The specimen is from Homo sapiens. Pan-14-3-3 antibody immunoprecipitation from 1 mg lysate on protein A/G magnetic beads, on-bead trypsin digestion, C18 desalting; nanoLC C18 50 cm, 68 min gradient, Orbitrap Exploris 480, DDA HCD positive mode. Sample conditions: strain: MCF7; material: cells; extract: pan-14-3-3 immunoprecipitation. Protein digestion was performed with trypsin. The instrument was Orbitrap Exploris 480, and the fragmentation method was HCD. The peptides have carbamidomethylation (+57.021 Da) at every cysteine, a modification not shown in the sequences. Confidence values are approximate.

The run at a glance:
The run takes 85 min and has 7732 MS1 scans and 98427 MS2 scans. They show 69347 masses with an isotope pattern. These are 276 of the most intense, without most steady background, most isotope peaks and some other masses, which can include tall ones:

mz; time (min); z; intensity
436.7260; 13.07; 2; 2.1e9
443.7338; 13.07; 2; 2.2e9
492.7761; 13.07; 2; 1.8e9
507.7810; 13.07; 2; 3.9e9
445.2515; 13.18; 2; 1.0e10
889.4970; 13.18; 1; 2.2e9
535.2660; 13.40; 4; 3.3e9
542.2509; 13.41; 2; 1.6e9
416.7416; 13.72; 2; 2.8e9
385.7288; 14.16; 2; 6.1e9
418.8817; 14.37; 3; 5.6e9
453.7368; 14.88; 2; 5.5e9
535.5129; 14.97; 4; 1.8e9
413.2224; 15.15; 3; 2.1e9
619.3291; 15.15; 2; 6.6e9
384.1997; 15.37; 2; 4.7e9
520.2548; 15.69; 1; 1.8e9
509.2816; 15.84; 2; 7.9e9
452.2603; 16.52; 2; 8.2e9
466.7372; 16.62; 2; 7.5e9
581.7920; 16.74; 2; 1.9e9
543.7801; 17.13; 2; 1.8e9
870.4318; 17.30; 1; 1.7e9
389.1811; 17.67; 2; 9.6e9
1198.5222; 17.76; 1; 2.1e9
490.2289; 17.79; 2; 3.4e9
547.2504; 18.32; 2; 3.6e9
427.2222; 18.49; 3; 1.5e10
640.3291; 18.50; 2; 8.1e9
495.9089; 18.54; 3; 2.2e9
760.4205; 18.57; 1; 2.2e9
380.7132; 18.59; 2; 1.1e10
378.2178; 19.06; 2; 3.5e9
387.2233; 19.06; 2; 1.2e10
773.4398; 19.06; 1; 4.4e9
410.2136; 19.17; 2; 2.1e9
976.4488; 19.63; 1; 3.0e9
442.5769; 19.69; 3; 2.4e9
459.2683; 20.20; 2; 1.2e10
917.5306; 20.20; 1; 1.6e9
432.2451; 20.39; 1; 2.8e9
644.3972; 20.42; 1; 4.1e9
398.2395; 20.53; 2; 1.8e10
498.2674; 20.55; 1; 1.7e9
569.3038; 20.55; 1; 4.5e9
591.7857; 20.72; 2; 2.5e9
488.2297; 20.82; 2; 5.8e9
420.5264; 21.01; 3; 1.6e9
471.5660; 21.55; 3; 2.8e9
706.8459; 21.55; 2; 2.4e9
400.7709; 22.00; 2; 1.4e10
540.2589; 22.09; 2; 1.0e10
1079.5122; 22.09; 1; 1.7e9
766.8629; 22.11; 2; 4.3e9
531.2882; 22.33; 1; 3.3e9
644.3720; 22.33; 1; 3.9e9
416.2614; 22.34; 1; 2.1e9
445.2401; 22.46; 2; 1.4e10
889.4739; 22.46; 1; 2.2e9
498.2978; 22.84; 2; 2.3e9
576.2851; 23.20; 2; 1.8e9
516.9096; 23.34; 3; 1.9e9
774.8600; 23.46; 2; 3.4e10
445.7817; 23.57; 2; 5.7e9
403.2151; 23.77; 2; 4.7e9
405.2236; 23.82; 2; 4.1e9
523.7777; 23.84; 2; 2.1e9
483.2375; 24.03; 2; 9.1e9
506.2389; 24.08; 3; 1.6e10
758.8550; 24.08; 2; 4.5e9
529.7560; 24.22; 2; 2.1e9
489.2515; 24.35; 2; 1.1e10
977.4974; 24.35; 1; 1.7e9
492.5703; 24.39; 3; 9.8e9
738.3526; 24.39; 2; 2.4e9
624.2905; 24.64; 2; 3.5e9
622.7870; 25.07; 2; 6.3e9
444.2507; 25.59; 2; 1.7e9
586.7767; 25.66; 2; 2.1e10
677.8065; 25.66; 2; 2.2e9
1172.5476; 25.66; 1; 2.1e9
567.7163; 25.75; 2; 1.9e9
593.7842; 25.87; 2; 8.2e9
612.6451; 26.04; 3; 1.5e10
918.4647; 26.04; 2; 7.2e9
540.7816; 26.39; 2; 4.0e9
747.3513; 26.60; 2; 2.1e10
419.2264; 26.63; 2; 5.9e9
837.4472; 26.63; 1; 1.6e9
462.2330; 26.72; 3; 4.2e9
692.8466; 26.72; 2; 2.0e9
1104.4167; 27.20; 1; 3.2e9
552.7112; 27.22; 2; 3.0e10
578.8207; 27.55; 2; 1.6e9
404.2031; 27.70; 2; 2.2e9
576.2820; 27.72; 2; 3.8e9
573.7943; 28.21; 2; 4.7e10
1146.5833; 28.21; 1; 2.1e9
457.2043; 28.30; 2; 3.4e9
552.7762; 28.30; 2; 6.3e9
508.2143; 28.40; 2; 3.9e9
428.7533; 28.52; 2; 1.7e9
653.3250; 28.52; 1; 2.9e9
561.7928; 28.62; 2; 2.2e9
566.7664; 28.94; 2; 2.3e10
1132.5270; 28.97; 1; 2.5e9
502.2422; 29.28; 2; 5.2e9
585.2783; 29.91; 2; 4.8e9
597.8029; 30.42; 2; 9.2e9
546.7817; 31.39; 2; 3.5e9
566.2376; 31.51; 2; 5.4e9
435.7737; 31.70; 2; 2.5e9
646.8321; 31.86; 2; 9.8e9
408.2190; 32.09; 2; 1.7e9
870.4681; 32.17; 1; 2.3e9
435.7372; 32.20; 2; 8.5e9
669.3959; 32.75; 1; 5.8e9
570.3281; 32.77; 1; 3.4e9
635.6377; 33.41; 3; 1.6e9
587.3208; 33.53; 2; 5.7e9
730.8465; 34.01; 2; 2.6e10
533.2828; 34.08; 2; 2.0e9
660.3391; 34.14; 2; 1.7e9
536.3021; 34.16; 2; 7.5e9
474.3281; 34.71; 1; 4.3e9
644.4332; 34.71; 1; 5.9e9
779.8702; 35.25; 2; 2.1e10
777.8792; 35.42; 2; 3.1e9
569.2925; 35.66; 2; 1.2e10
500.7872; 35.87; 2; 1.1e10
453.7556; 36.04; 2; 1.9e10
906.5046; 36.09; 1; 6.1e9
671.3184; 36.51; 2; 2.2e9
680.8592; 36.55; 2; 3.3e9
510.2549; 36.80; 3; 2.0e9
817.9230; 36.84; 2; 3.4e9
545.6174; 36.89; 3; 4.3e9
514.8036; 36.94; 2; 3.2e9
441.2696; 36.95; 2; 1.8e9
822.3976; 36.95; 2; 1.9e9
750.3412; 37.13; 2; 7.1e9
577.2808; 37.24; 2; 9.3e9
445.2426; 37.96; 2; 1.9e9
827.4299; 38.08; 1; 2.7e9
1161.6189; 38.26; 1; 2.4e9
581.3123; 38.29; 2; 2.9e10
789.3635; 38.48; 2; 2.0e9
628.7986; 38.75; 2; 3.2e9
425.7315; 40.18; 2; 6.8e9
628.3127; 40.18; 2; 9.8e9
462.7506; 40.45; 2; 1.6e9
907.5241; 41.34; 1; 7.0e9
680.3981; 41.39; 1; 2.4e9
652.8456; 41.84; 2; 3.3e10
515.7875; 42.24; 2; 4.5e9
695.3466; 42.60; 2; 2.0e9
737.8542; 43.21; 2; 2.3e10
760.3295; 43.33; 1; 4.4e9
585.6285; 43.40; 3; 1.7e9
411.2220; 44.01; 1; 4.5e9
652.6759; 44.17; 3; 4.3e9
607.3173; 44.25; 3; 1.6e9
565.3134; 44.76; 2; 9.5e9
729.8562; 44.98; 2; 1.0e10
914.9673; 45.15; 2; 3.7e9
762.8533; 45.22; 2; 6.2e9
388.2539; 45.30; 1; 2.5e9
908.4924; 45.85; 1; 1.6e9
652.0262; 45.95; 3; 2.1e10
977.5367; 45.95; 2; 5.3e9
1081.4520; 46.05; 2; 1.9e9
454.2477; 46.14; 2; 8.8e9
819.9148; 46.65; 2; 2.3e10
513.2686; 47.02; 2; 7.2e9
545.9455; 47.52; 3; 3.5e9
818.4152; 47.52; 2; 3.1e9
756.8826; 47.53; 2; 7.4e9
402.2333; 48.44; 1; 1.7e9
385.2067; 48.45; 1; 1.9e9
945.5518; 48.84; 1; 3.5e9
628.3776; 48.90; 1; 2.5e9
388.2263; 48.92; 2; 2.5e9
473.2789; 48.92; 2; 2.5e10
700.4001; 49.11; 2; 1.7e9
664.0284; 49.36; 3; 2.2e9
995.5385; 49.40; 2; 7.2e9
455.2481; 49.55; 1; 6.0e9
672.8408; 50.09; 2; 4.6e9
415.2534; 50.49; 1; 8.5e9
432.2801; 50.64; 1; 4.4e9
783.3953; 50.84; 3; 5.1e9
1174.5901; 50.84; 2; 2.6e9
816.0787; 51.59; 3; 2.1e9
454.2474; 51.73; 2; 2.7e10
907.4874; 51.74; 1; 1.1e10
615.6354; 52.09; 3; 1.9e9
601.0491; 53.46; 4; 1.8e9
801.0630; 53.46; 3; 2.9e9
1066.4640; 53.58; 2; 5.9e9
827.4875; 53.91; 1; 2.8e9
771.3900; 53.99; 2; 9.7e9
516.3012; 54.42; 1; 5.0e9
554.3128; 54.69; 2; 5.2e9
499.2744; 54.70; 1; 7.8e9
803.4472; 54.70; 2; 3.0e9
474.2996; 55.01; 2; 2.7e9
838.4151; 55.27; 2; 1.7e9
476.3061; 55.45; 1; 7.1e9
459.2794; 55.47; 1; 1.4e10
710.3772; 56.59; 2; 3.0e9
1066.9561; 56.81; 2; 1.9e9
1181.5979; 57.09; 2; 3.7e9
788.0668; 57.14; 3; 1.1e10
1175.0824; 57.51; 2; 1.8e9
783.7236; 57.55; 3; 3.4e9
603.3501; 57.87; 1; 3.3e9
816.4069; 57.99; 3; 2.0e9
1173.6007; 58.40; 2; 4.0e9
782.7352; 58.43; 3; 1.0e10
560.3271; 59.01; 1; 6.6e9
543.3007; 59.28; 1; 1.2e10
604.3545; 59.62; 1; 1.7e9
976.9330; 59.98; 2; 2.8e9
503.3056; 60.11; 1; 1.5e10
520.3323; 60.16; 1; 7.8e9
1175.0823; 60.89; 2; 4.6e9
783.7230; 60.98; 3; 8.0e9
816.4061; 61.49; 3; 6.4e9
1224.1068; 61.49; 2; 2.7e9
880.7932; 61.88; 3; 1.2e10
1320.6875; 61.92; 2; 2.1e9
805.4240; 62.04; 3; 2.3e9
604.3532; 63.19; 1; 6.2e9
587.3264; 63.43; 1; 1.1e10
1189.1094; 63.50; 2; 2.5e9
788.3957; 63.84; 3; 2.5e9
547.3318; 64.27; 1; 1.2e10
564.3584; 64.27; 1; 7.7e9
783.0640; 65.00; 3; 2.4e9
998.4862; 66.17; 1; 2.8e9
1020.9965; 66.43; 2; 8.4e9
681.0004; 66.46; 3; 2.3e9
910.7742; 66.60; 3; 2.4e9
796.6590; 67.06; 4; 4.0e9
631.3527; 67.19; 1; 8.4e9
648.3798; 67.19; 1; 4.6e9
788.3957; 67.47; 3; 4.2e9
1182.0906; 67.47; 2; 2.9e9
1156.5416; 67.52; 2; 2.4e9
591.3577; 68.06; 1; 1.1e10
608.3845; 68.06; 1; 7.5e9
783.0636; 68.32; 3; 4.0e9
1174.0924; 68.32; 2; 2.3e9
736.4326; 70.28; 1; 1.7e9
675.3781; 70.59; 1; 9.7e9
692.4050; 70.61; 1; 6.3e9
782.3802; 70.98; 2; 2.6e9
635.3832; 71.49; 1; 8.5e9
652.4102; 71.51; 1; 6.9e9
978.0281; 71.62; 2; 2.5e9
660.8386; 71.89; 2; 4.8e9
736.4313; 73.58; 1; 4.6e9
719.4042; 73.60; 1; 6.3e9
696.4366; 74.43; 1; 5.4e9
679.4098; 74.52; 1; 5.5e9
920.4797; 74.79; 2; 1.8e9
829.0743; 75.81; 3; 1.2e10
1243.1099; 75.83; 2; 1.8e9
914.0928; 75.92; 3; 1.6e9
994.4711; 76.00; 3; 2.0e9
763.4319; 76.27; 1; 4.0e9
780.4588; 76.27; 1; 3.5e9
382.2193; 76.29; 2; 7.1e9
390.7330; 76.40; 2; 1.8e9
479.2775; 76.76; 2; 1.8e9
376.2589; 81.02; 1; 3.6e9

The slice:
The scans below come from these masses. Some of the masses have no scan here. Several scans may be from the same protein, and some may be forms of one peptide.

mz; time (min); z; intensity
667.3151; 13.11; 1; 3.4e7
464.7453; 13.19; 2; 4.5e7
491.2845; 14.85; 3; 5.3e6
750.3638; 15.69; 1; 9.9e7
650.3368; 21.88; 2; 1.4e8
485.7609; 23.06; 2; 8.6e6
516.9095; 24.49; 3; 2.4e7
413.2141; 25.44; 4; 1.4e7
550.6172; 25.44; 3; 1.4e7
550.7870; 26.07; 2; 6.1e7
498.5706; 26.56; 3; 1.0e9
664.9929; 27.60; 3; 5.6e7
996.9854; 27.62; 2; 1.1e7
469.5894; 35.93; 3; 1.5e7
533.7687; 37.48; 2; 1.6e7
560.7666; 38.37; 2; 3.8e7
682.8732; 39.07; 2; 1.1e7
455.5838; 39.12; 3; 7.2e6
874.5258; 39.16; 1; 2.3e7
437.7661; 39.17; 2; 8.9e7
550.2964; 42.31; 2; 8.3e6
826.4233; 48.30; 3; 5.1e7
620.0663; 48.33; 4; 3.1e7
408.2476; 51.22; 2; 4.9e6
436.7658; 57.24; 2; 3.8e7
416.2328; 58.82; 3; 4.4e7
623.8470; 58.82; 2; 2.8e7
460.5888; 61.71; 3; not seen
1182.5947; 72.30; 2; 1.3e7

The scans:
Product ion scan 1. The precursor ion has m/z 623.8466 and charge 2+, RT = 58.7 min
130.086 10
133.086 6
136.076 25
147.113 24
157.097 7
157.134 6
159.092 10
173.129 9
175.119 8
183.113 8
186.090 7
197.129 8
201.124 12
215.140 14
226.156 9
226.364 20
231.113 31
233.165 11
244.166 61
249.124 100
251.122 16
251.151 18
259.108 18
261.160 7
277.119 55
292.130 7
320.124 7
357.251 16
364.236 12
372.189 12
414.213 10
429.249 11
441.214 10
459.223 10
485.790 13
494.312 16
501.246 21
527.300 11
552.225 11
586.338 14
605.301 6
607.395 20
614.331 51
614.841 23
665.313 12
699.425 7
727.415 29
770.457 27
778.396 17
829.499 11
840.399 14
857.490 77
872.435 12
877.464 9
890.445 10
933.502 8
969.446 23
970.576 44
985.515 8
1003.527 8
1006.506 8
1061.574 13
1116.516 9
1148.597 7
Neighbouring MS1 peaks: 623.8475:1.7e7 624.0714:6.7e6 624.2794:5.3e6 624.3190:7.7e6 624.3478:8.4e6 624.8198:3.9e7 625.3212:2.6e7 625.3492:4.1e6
Best candidate: EFLSYLHLPK [0.99]
Assigned peaks: 249.12 -> a2, 857.49 -> y7, 244.17 -> y2, 277.12 -> b2, 970.58 -> y8, 770.46 -> y6, 136.08 -> immonium Y, 147.11 -> y1, 614.84 -> precursor-H2O++, 501.25 -> internal SYLH, 607.40 -> y5, 259.11 -> b2-H2O, 251.15 -> internal LH, 357.25 -> y3, 494.31 -> y4, 485.79 -> y8++, 201.12 -> internal LS, 364.24 -> internal LHL, 372.19 -> b3-H2O, 872.44 -> b7-H2O, 527.30 -> internal YLHL, 233.17 -> internal FL-CO, 429.25 -> y7++, 414.21 -> internal YLH, 459.22 -> b4-H2O, 890.45 -> b7, 130.09 -> y1-NH3, 226.16 -> y2-H2O, 173.13 -> internal LS-CO, 985.52 -> b8-H2O, 183.11 -> internal LS-H2O, 1003.53 -> b8, 261.16 -> internal FL
Probably co-isolated: ELEVLLMCNK, charge 2, m/z 624.82; its peaks: 552.23 -> y4, 665.31 -> y5, 778.40 -> y6, 877.46 -> y7, 1006.51 -> y8

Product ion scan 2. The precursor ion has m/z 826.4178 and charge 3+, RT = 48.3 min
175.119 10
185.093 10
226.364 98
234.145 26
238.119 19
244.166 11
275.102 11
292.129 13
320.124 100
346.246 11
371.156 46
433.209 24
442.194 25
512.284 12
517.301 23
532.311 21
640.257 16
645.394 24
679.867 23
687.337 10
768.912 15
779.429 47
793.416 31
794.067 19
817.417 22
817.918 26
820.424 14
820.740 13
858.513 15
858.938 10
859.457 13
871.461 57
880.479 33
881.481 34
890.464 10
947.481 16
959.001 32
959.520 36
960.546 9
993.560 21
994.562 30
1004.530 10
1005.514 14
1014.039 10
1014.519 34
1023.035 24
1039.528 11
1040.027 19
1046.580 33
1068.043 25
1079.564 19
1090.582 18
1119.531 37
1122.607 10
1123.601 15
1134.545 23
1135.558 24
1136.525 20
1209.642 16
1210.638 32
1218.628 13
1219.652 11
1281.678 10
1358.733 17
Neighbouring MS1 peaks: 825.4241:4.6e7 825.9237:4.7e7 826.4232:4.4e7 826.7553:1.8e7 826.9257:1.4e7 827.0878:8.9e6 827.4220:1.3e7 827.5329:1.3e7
Best candidate: SPGTGPSPFSSSLGHLNHLGGSLDR [0.90]
Assigned peaks: 1068.04 -> y21++, 1040.03 -> y20++ iso1, 947.48 -> y18++, 1218.63 -> y11, 820.74 -> precursor-NH3+++, 1039.53 -> y20++, 185.09 -> b2, 175.12 -> y1

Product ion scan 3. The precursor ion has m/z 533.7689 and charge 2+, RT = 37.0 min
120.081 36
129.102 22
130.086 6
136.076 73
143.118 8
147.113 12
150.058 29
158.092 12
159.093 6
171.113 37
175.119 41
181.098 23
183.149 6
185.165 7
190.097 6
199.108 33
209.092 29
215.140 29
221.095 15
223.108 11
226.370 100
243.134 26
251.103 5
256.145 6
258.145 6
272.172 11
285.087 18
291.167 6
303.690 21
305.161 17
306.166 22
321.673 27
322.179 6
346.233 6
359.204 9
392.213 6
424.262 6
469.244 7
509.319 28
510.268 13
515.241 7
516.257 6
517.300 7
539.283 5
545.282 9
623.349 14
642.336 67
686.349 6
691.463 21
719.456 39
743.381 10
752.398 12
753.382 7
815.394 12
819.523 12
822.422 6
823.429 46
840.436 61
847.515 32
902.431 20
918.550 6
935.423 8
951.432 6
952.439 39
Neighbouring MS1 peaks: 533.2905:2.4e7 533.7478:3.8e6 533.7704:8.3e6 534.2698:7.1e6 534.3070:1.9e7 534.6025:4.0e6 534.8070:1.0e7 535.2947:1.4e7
Best candidate: EPPTPWSPR [0.99]
Assigned peaks: 642.34 -> y5, 840.44 -> y7, 175.12 -> y1, 199.11 -> a2, 209.09 -> b2-H2O, 321.67 -> y5++, 158.09 -> y1-NH3, 272.17 -> y2, 743.38 -> y6, 359.20 -> y3, 545.28 -> y4, 469.24 -> y8++, 822.42 -> y7-H2O, 159.09 -> immonium W

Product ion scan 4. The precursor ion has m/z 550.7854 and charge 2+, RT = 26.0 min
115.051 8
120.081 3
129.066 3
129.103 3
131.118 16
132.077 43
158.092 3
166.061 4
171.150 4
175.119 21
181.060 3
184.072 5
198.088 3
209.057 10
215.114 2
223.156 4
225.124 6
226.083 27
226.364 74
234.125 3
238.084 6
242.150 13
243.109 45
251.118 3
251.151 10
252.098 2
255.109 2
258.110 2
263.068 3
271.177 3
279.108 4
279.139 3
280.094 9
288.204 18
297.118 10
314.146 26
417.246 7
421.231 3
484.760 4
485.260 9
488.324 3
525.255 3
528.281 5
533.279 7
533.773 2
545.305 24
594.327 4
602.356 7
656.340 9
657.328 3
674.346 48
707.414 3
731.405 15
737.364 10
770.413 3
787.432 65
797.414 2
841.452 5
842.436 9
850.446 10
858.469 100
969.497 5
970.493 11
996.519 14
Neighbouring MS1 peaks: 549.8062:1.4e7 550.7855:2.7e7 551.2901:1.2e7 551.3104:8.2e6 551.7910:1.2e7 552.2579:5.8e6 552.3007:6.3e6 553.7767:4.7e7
Best candidate: NQALEQELR [0.90]
Assigned peaks: 858.47 -> y7, 787.43 -> y6, 674.35 -> y5, 243.11 -> b2, 226.08 -> b2-NH3, 314.15 -> b3, 545.31 -> y4, 175.12 -> y1, 288.20 -> y2, 297.12 -> b3-NH3, 656.34 -> y5-H2O, 417.25 -> y3, 528.28 -> y4-NH3, 969.50 -> y8-NH3, 484.76 -> y8-H2O++, 158.09 -> y1-NH3, 271.18 -> y2-NH3, 258.11 -> internal EQ, 215.11 -> a2

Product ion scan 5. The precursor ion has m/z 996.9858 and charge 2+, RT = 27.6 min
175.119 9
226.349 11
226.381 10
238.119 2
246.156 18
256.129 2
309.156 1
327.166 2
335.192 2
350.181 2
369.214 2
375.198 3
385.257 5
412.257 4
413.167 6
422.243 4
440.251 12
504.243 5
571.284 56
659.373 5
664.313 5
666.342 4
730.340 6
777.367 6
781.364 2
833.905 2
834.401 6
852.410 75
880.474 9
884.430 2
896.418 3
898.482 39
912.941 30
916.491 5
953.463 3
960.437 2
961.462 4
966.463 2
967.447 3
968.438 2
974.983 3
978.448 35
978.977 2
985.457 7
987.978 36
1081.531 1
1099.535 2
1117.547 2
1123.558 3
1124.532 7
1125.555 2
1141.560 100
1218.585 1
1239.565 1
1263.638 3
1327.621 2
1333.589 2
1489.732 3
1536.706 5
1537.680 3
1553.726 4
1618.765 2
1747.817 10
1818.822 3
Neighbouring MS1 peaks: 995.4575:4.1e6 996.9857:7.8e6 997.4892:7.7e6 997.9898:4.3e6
Best candidate: APGTLPEADPSARPEEEAR [0.99]
Assigned peaks: 1141.56 -> y10, 852.41 -> b9, 571.28 -> y10++, 987.98 -> precursor-H2O++, 912.94 -> y17++, 246.16 -> y2, 440.25 -> b5, 1747.82 -> b17, 175.12 -> y1, 1124.53 -> y10-NH3, 834.40 -> b9-H2O, 777.37 -> y14++, 413.17 -> internal PEAD, 730.34 -> y6, 1536.71 -> y14-NH3, 664.31 -> y12++, 504.24 -> y4, 1553.73 -> y14, 422.24 -> b5-H2O, 666.34 -> b7, 961.46 -> y18++, 412.26 -> a5, 1263.64 -> b13, 375.20 -> y3, 1123.56 -> y10-H2O, 1489.73 -> b15, 327.17 -> b4, 1618.77 -> b16, 1327.62 -> y12, 833.91 -> y15++, 884.43 -> y16++, 238.12 -> internal PGT-H2O, 369.21 -> internal PGTL, 256.13 -> internal PGT, 1239.57 -> y11-NH3, 309.16 -> b4-H2O

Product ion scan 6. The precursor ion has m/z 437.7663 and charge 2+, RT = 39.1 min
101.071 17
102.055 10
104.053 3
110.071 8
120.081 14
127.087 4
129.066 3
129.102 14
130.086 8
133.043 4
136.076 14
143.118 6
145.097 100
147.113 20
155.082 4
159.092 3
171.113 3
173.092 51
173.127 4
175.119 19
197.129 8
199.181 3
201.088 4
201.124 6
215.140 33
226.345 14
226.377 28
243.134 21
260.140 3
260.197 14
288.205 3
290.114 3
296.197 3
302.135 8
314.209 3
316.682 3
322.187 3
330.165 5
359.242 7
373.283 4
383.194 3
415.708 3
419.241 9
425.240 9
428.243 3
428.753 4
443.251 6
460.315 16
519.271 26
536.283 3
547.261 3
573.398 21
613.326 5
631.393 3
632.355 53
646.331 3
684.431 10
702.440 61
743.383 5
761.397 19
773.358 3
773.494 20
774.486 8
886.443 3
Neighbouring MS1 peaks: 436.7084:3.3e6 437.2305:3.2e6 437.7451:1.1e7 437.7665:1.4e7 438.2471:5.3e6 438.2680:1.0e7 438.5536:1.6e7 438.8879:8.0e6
Best candidate: TAEISLLK [0.99]
Assigned peaks: 145.10 -> a2, 702.44 -> y6, 173.09 -> b2, 215.14 -> internal EI-CO, 243.13 -> internal EI, 573.40 -> y5, 147.11 -> y1, 460.32 -> y4, 129.10 -> y1-H2O, 260.20 -> y2, 102.06 -> immonium E, 684.43 -> y6-H2O, 130.09 -> y1-NH3, 302.14 -> b3, 201.12 -> internal IS, 443.25 -> internal EISL, 330.17 -> internal EIS, 373.28 -> y3, 201.09 -> internal AE, 173.13 -> internal IS-CO, 155.08 -> b2-H2O, 296.20 -> internal ISL-H2O, 314.21 -> internal ISL

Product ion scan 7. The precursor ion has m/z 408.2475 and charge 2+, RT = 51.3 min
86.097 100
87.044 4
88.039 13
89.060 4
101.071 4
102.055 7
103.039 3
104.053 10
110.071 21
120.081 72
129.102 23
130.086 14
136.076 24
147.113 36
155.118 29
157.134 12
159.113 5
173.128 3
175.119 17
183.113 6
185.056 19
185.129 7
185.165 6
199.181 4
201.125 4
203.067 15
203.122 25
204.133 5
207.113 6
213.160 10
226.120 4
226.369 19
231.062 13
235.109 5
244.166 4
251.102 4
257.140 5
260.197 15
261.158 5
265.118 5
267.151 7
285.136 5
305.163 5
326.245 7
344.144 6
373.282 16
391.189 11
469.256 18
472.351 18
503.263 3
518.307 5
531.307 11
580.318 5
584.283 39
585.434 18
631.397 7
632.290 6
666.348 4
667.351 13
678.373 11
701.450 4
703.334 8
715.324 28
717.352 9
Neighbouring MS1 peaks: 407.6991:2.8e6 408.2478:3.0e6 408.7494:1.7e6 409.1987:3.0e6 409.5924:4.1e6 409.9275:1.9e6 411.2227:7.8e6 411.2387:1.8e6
Best candidate: DDLVLLK [0.98]
Assigned peaks: 86.10 -> immonium L/I, 147.11 -> y1, 129.10 -> y1-H2O, 472.35 -> y4, 585.43 -> y5, 373.28 -> y3, 260.20 -> y2, 203.07 -> a2, 130.09 -> y1-NH3, 231.06 -> b2, 88.04 -> a1, 326.25 -> internal LVL, 344.14 -> b3

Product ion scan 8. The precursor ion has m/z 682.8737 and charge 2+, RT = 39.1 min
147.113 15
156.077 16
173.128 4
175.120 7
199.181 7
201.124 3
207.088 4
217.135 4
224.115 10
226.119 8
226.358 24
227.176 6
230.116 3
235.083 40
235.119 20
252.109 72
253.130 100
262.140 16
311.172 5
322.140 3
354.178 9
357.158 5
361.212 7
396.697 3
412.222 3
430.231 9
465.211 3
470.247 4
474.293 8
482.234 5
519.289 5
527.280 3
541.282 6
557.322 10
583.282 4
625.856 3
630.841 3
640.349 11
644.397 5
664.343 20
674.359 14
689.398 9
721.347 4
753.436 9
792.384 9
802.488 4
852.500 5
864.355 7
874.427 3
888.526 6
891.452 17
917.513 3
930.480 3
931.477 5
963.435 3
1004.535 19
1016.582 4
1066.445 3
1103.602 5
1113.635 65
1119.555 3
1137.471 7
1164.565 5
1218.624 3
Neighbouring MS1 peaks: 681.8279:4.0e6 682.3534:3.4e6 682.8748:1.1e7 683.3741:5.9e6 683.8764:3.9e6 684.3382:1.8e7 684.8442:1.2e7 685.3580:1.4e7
Best candidate: NHPQMIAVLVDK [0.99]
Assigned peaks: 252.11 -> b2, 1113.64 -> y10, 235.08 -> b2-NH3, 235.12 -> internal HP, 1004.54 -> b9, 891.45 -> b8, 262.14 -> y2, 147.11 -> y1, 674.36 -> precursor-NH3++, 640.35 -> internal PQMIAV, 224.12 -> a2, 557.32 -> y10++, 792.38 -> b7, 226.12 -> internal PQ, 474.29 -> y4, 361.21 -> y3, 888.53 -> y8, 541.28 -> internal PQMIA, 357.16 -> internal PQM, 644.40 -> y6, 1103.60 -> b10, 721.35 -> b6, 470.25 -> internal PQMI, 1016.58 -> y9, 874.43 -> b8-NH3, 1218.62 -> b11, 396.70 -> b7++, 625.86 -> y11++

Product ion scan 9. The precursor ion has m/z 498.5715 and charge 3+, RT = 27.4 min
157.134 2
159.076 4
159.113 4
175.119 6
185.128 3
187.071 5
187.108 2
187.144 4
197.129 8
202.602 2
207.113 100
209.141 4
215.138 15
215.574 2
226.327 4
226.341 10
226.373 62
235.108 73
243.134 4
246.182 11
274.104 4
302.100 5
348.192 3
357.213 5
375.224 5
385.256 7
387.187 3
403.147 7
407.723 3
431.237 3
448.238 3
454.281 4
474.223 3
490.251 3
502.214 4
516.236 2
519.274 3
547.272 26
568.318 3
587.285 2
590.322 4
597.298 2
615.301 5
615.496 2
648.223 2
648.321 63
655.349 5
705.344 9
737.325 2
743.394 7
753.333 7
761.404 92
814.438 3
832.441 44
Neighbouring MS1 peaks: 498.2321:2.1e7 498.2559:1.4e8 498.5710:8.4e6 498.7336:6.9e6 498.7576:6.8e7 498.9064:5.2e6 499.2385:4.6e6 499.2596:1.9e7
Best candidate: unassigned

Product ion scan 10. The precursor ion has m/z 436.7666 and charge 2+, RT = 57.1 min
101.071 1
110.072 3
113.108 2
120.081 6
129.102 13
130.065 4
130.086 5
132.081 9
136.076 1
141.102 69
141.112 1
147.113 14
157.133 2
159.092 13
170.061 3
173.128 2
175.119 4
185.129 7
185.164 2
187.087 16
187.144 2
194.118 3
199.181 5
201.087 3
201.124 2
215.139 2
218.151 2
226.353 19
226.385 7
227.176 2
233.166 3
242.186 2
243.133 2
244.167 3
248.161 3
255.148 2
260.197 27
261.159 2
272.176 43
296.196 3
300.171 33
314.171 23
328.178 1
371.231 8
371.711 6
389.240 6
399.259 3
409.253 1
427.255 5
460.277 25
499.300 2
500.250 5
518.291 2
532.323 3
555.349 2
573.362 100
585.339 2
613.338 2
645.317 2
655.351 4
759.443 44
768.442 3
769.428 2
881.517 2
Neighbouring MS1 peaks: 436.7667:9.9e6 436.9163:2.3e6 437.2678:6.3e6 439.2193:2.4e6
Best candidate: LWLAELK [0.99]
Assigned peaks: 573.36 -> y5, 759.44 -> y6, 272.18 -> a2, 300.17 -> b2, 260.20 -> y2, 460.28 -> y4, 314.17 -> internal LAE, 147.11 -> y1, 159.09 -> immonium W, 129.10 -> y1-H2O, 371.23 -> y3-H2O, 185.13 -> internal LA, 371.71 -> y6-NH3++, 389.24 -> y3, 427.26 -> internal LAEL, 130.09 -> y1-NH3, 500.25 -> internal WLAE, 201.09 -> internal AE, 242.19 -> y2-H2O, 613.34 -> b5, 157.13 -> internal LA-CO, 555.35 -> y5-H2O, 585.34 -> a5, 243.13 -> internal EL, 215.14 -> internal EL-CO

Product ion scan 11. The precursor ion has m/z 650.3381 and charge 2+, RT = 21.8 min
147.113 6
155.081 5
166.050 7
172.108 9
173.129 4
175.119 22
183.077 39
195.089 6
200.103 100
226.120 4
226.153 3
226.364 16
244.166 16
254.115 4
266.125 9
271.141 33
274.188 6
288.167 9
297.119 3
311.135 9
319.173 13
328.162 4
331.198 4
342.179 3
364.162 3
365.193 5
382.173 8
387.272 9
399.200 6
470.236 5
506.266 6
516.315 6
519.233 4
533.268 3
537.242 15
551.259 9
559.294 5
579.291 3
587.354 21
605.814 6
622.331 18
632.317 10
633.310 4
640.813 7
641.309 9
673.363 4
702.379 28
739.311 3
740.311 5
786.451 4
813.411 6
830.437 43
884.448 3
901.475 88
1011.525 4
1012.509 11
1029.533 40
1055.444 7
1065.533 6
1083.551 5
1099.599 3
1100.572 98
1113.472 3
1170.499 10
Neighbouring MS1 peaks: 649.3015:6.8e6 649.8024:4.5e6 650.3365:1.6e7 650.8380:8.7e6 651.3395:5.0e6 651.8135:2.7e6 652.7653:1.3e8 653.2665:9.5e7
Best candidate: AQAQAQDAELVR [0.99]
Assigned peaks: 200.10 -> b2, 1100.57 -> y10, 901.48 -> y8, 830.44 -> y7, 1029.53 -> y9, 183.08 -> b2-NH3, 271.14 -> b3, 702.38 -> y6, 175.12 -> y1, 587.35 -> y5, 1012.51 -> y9-NH3, 172.11 -> a2, 387.27 -> y3, 382.17 -> b4-NH3, 813.41 -> y7-NH3, 516.32 -> y4, 399.20 -> b4, 506.27 -> y9-H2O++, 274.19 -> y2, 605.81 -> y11-H2O++, 470.24 -> b5, 1083.55 -> y10-NH3, 1011.53 -> y9-H2O, 254.12 -> b3-NH3, 328.16 -> internal QAQ, 884.45 -> y8-NH3

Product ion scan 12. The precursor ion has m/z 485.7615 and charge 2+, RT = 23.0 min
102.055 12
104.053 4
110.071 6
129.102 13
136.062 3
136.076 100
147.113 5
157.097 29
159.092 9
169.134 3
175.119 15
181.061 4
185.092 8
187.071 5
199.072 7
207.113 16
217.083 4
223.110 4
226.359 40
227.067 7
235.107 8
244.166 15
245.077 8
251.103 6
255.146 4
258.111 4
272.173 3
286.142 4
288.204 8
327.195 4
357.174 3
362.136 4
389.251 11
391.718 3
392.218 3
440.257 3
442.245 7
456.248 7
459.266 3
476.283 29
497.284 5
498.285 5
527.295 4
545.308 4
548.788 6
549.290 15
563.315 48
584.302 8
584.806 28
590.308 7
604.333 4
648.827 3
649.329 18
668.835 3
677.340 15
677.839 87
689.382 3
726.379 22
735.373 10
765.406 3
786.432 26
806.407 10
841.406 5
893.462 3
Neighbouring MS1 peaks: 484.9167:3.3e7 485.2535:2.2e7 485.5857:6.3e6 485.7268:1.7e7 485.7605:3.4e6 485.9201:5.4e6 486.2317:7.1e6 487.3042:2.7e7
Best candidate: SPPVMVAGGR [0.85]
Assigned peaks: 157.10 -> a2, 786.43 -> y8, 175.12 -> y1, 185.09 -> b2, 442.25 -> y9++, 590.31 -> y6, 104.05 -> immonium M, 459.27 -> y5, 689.38 -> y7

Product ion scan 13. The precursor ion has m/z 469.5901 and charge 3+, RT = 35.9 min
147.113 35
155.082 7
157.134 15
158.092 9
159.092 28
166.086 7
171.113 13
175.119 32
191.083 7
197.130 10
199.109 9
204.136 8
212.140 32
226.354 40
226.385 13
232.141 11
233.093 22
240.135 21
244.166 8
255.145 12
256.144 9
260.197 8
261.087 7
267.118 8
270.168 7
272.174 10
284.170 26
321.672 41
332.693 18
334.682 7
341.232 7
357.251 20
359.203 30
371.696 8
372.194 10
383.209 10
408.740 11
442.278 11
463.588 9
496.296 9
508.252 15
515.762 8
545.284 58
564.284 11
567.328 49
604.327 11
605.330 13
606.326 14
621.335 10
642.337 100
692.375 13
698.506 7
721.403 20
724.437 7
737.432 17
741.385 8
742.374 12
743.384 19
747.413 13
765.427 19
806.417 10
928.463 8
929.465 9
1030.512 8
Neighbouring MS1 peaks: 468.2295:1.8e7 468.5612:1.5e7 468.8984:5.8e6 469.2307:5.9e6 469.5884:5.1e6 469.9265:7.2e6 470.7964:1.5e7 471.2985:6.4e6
Compared with scan 3, this peptide measures about 340.23 Da heavier. Shared peaks include scan 3's y1, y2, y3, y4, y5, y5++ and y6.
Best candidate: ALREPPTPWSPR [0.99]
Assigned peaks: 642.34 -> y5, 545.28 -> y4, 567.33 -> b5, 321.67 -> y5++, 175.12 -> y1, 359.20 -> y3, 159.09 -> immonium W, 284.17 -> b5++, 743.38 -> y6, 765.43 -> b7, 332.69 -> b6++, 737.43 -> a7, 157.13 -> a2, 747.41 -> b7-H2O, 171.11 -> internal PT-CO, 255.15 -> y2-NH3, 272.17 -> y2, 372.19 -> y6++, 158.09 -> y1-NH3, 463.59 -> precursor-H2O+++, 199.11 -> internal PT, 341.23 -> b3

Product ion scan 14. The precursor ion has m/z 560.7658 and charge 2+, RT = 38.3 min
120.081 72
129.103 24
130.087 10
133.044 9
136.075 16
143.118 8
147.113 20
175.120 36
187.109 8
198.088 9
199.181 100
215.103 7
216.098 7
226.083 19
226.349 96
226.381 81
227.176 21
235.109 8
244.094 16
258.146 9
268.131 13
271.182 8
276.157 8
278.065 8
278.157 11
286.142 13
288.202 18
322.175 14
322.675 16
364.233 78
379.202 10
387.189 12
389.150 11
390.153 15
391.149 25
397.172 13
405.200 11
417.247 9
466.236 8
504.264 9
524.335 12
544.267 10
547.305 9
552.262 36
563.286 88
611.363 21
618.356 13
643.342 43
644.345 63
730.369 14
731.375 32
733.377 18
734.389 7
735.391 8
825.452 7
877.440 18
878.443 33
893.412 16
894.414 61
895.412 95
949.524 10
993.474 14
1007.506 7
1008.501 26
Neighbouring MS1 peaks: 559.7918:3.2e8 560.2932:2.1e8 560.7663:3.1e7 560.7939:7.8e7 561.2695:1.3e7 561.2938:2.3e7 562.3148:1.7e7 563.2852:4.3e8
Best candidate: QDFSPEELR [0.99]
Assigned peaks: 120.08 -> immonium F, 643.34 -> y5, 175.12 -> y1, 552.26 -> precursor-NH3++, 226.08 -> b2-H2O, 288.20 -> y2, 877.44 -> y7, 244.09 -> b2, 730.37 -> y6, 322.18 -> y5++, 417.25 -> y3, 271.18 -> y2-NH3, 216.10 -> a2

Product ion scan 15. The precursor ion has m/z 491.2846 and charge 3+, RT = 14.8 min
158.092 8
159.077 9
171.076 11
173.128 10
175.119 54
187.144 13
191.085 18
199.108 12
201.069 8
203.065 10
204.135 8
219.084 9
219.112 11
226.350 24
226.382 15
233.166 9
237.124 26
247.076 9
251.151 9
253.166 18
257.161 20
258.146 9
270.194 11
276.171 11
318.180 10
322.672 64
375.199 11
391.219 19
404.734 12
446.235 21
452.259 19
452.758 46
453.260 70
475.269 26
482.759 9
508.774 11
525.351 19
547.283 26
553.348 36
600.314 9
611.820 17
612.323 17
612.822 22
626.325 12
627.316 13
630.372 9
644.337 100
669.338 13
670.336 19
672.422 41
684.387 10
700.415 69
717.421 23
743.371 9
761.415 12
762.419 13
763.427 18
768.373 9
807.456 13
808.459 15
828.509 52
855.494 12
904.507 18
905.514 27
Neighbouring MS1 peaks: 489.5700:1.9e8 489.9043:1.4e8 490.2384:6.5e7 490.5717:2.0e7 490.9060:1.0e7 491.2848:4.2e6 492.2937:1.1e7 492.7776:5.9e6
Best candidate: IRPSVFKPTAGNGK [0.99]
Assigned peaks: 644.34 -> y7, 700.42 -> b6, 322.67 -> y7++, 175.12 -> b3-H2O++, 828.51 -> b7, 672.42 -> a6, 553.35 -> b5, 547.28 -> y6, 446.24 -> y5, 525.35 -> a5, 253.17 -> b2-NH3, 627.32 -> y7-NH3, 626.33 -> y7-H2O, 375.20 -> y4, 270.19 -> b2, 318.18 -> y3, 204.14 -> y2

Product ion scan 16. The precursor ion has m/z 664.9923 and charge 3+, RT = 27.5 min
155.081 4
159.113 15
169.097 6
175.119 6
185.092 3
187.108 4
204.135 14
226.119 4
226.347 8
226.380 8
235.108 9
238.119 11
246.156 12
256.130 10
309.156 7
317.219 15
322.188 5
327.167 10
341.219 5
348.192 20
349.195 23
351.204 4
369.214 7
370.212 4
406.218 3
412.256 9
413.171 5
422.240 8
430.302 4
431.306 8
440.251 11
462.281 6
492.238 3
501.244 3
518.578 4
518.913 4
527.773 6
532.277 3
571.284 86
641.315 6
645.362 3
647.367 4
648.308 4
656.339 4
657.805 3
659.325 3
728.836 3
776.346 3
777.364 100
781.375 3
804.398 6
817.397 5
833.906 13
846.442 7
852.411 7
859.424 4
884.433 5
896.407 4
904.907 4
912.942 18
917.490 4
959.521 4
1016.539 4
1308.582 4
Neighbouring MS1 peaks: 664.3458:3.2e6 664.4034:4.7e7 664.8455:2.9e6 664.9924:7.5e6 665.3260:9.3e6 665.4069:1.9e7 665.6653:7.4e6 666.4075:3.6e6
The same neutral mass as scan 5, at another charge and at about the same time. The peaks in common include that scan's b9, y1, y2, y10++, y14++, y15++, y16++ and y17++.
Best candidate: APGTLPEADPSARPEEEAR [0.90]
Assigned peaks: 777.36 -> y14++, 571.28 -> y10++, 912.94 -> y17++, 833.91 -> y15++, 246.16 -> y2, 440.25 -> b5, 238.12 -> internal PGT-H2O, 256.13 -> internal PGT, 327.17 -> b4, 412.26 -> a5, 422.24 -> b5-H2O, 309.16 -> b4-H2O, 852.41 -> b9, 369.21 -> internal PGTL, 175.12 -> y1, 641.32 -> y18+++, 169.10 -> b2, 884.43 -> y16++, 155.08 -> internal PG, 226.12 -> b3, 728.84 -> y13++, 185.09 -> internal PS

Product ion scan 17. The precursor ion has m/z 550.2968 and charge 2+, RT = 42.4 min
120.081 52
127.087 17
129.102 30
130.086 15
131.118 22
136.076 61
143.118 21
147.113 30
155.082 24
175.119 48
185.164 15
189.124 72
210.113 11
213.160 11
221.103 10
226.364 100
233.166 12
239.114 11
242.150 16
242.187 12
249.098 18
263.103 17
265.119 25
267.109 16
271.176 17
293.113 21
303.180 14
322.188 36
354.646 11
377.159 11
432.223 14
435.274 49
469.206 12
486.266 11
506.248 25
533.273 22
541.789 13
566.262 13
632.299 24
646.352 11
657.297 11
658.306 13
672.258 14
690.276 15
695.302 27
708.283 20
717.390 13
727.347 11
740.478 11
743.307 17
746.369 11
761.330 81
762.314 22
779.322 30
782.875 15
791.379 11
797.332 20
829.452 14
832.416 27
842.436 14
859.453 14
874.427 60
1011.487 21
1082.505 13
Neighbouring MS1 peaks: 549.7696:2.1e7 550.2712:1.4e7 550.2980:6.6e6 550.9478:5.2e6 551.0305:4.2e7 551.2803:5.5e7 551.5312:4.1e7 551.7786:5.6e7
Best candidate: GPIDAITGEAR [0.90]
Assigned peaks: 175.12 -> y1, 832.42 -> y8, 155.08 -> b2, 533.27 -> y5, 127.09 -> a2, 432.22 -> y4, 717.39 -> y7, 646.35 -> y6
Probably co-isolated: LQQHIQELEAHLEAEEGAR, charge 4, m/z 551.03; its peaks: 242.15 -> b2, 303.18 -> y3, 632.30 -> y6, 874.43 -> y8, 1011.49 -> y9

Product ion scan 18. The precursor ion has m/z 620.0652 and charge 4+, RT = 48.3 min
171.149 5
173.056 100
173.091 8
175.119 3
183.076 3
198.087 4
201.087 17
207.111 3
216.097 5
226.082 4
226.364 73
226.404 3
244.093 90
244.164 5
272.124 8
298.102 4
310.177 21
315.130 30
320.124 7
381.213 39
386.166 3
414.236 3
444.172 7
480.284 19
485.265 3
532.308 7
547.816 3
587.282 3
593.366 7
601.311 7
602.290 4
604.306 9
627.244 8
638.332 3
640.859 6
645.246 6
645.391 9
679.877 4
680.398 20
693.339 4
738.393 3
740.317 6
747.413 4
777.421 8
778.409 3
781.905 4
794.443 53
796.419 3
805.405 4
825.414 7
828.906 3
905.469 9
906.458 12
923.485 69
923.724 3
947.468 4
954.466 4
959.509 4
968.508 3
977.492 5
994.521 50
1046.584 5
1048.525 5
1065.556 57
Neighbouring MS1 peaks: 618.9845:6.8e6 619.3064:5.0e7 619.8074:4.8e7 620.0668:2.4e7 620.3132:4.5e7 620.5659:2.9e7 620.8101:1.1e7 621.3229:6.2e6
Best candidate: SPGTGPSPFSSSLGHLNHLGGSLDR [0.90]
Assigned peaks: 604.31 -> y6, 601.31 -> y11-NH3++, 825.41 -> y16++, 781.91 -> y15++, 693.34 -> y20+++, 947.47 -> y18++, 175.12 -> y1, 638.33 -> y12++, 968.51 -> y9, 738.39 -> y14++, 587.28 -> y6-NH3

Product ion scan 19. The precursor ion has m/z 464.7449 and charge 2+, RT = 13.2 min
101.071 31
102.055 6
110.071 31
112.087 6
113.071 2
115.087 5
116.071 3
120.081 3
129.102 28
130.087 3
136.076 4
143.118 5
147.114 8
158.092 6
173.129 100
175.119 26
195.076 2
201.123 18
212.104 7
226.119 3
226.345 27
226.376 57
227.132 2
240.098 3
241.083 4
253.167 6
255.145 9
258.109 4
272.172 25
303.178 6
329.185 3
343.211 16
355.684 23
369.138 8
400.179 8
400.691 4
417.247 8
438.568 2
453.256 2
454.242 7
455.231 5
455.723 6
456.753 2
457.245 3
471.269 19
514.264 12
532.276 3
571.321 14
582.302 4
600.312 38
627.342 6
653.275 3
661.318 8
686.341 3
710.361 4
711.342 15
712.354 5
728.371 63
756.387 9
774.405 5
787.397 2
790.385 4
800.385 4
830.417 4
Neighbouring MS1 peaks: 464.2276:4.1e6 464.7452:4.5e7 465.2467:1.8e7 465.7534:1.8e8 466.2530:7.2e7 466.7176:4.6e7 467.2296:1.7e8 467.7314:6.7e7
Best candidate: SLQEQAPR [0.99]
Assigned peaks: 173.13 -> a2, 728.37 -> y6, 600.31 -> y5, 101.07 -> immonium Q, 175.12 -> y1, 272.17 -> y2, 355.68 -> y6-H2O++, 471.27 -> y4, 201.12 -> b2, 343.21 -> y3, 711.34 -> y6-NH3, 255.15 -> y2-NH3, 454.24 -> y4-NH3, 102.06 -> immonium E, 158.09 -> y1-NH3, 112.09 -> immonium R-NH3, 258.11 -> internal QE, 710.36 -> y6-H2O, 582.30 -> y5-H2O, 329.19 -> b3, 240.10 -> internal QE-H2O, 453.26 -> y4-H2O

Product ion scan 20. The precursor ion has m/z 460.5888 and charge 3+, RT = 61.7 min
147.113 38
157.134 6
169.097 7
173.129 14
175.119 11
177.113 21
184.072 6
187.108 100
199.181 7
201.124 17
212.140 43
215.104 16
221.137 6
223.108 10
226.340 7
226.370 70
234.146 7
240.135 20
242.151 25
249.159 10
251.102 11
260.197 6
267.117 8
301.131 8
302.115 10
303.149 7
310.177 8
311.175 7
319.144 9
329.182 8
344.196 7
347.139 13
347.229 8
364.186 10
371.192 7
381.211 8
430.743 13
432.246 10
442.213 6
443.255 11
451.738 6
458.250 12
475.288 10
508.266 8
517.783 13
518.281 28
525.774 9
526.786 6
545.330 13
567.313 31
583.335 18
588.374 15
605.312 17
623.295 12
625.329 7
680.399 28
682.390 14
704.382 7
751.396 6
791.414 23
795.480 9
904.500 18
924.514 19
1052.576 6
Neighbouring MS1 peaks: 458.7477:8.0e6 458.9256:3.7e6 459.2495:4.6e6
Best candidate: DVIQELHLGLDK [0.99]
Assigned peaks: 187.11 -> a2, 147.11 -> y1, 518.28 -> y9-NH3++, 924.51 -> y8, 583.34 -> y10++, 215.10 -> b2, 682.39 -> y6, 517.78 -> y9-H2O++, 545.33 -> y5, 432.25 -> y4, 795.48 -> y7, 310.18 -> b3-H2O, 371.19 -> internal IQE, 526.79 -> y9++, 1052.58 -> y9

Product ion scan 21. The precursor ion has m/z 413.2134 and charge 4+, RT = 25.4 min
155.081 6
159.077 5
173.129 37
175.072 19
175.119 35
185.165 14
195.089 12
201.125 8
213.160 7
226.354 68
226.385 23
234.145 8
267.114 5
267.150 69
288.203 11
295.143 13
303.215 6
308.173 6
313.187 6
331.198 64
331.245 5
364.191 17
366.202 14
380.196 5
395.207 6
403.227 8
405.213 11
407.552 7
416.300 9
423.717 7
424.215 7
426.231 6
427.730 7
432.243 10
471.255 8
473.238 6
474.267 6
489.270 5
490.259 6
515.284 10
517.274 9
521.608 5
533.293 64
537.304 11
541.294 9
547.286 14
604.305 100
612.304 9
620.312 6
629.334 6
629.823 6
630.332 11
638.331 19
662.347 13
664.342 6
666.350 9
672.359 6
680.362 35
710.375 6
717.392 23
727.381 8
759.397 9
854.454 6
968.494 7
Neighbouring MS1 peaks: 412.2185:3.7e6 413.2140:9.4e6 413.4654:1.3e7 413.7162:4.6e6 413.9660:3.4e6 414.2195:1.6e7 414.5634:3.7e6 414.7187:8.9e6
Compared with scan 18, this peptide measures about 827.41 Da lighter. Shared peaks include that scan's y1, y6, y9 and y12++.
Best candidate: SSSLGHLNHLGGSLDR [0.99]
Assigned peaks: 604.31 -> y6, 175.12 -> y1, 717.39 -> y7, 175.07 -> b2, 638.33 -> y12++, 547.29 -> y5, 541.29 -> y10++, 403.23 -> y3, 427.73 -> y8++, 968.49 -> y9, 395.21 -> internal SLGH, 664.34 -> b7-H2O, 854.45 -> y8, 490.26 -> y4, 473.24 -> y4-NH3, 308.17 -> internal LGH, 629.82 -> y12-NH3++, 629.33 -> y12-H2O++, 521.61 -> y15+++

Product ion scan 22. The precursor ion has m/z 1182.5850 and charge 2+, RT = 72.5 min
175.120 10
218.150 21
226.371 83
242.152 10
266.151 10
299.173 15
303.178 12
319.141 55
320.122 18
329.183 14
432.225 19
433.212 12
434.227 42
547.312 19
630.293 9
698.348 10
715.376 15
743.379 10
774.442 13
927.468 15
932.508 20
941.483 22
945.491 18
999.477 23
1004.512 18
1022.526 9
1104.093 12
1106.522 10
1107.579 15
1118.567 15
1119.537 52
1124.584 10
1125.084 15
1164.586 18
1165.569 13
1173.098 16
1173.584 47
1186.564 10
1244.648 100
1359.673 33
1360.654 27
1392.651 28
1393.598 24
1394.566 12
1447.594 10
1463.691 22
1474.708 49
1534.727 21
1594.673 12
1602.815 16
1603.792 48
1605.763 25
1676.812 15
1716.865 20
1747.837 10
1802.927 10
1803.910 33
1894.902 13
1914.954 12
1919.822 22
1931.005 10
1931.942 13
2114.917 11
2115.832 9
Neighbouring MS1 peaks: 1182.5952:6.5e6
Best candidate: SVPSVFAAAAAGTQGWQGLSSSER [0.90]
Assigned peaks: 1173.58 -> precursor-H2O++, 1392.65 -> y13, 1605.76 -> y16, 1463.69 -> y14, 1534.73 -> y15, 1676.81 -> y17, 1894.90 -> y19, 175.12 -> y1, 1747.84 -> y18, 1106.52 -> y10, 266.15 -> b3-H2O

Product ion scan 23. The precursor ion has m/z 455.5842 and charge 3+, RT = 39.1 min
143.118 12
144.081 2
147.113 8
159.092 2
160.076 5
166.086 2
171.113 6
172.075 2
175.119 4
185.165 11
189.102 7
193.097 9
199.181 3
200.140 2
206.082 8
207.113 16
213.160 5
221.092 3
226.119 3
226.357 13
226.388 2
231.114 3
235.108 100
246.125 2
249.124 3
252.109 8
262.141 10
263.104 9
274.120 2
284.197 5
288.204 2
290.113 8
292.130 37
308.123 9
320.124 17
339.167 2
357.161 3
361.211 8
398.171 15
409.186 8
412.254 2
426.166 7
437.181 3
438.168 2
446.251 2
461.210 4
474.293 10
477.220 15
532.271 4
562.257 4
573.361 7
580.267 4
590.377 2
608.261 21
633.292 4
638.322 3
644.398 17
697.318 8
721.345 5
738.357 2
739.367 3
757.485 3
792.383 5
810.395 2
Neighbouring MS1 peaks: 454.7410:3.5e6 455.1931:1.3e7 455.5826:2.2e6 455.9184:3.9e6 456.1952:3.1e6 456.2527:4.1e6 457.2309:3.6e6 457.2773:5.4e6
Same neutral mass as scan 8, at another charge and at about the same time. Shared peaks include that scan's b2, b6, b7, y1, y2, y3, y4 and y6.
Best candidate: NHPQMIAVLVDK [0.99]
Assigned peaks: 608.26 -> b5, 644.40 -> y6, 477.22 -> b4, 262.14 -> y2, 474.29 -> y4, 361.21 -> y3, 252.11 -> b2, 147.11 -> y1, 573.36 -> y5, 721.35 -> b6, 284.20 -> internal IAV, 792.38 -> b7, 580.27 -> a5, 357.16 -> internal PQM, 757.49 -> y7

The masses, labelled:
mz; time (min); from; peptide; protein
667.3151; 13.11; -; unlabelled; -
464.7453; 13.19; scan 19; SLQEQAPR; N4BP3
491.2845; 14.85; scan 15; IRPSVFKPTAGNGK; N4BP3
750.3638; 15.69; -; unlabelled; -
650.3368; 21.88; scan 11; AQAQAQDAELVR; N4BP3
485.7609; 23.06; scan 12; SPPVMVAGGR; FLOT1
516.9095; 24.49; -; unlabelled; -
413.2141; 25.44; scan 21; SSSLGHLNHLGGSLDR; N4BP3
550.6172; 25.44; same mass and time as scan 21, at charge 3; SSSLGHLNHLGGSLDR; N4BP3
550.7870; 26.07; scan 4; NQALEQELR; N4BP3
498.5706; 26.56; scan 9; unlabelled; -
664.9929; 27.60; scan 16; APGTLPEADPSARPEEEAR; N4BP3
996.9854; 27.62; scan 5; APGTLPEADPSARPEEEAR; N4BP3
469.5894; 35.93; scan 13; ALREPPTPWSPR; N4BP3
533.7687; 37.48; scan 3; EPPTPWSPR; N4BP3
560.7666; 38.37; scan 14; QDFSPEELR; N4BP3
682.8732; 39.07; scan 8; NHPQMIAVLVDK; NCBP1
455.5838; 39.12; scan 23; NHPQMIAVLVDK; NCBP1
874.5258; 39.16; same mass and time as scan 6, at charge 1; TAEISLLK; N4BP3
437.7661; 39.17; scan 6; TAEISLLK; N4BP3
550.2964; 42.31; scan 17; GPIDAITGEAR; PLXNA1 (or a close relative)
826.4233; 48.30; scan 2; SPGTGPSPFSSSLGHLNHLGGSLDR; N4BP3
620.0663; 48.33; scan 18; SPGTGPSPFSSSLGHLNHLGGSLDR; N4BP3
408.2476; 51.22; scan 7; DDLVLLK; STX17
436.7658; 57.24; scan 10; LWLAELK; N4BP3
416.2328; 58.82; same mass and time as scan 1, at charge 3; EFLSYLHLPK; N4BP3
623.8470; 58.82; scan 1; EFLSYLHLPK; N4BP3
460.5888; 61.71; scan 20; DVIQELHLGLDK; SH3BP4
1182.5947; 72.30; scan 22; SVPSVFAAAAAGTQGWQGLSSSER; AMOTL2

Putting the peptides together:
- Scans 1, 2, 3, 4, 5, 6, 10, 11, 13, 14, 15, 16, 18, 19 and 21: 13 peptides of NEDD4-binding protein 3 (N4BP3, O15049). These scans cover residues 22-30, 54-63, 113-126, 200-224, 292-298, 349-367, 374-381, 410-421, 428-435 and 518-538 of its 544 residues.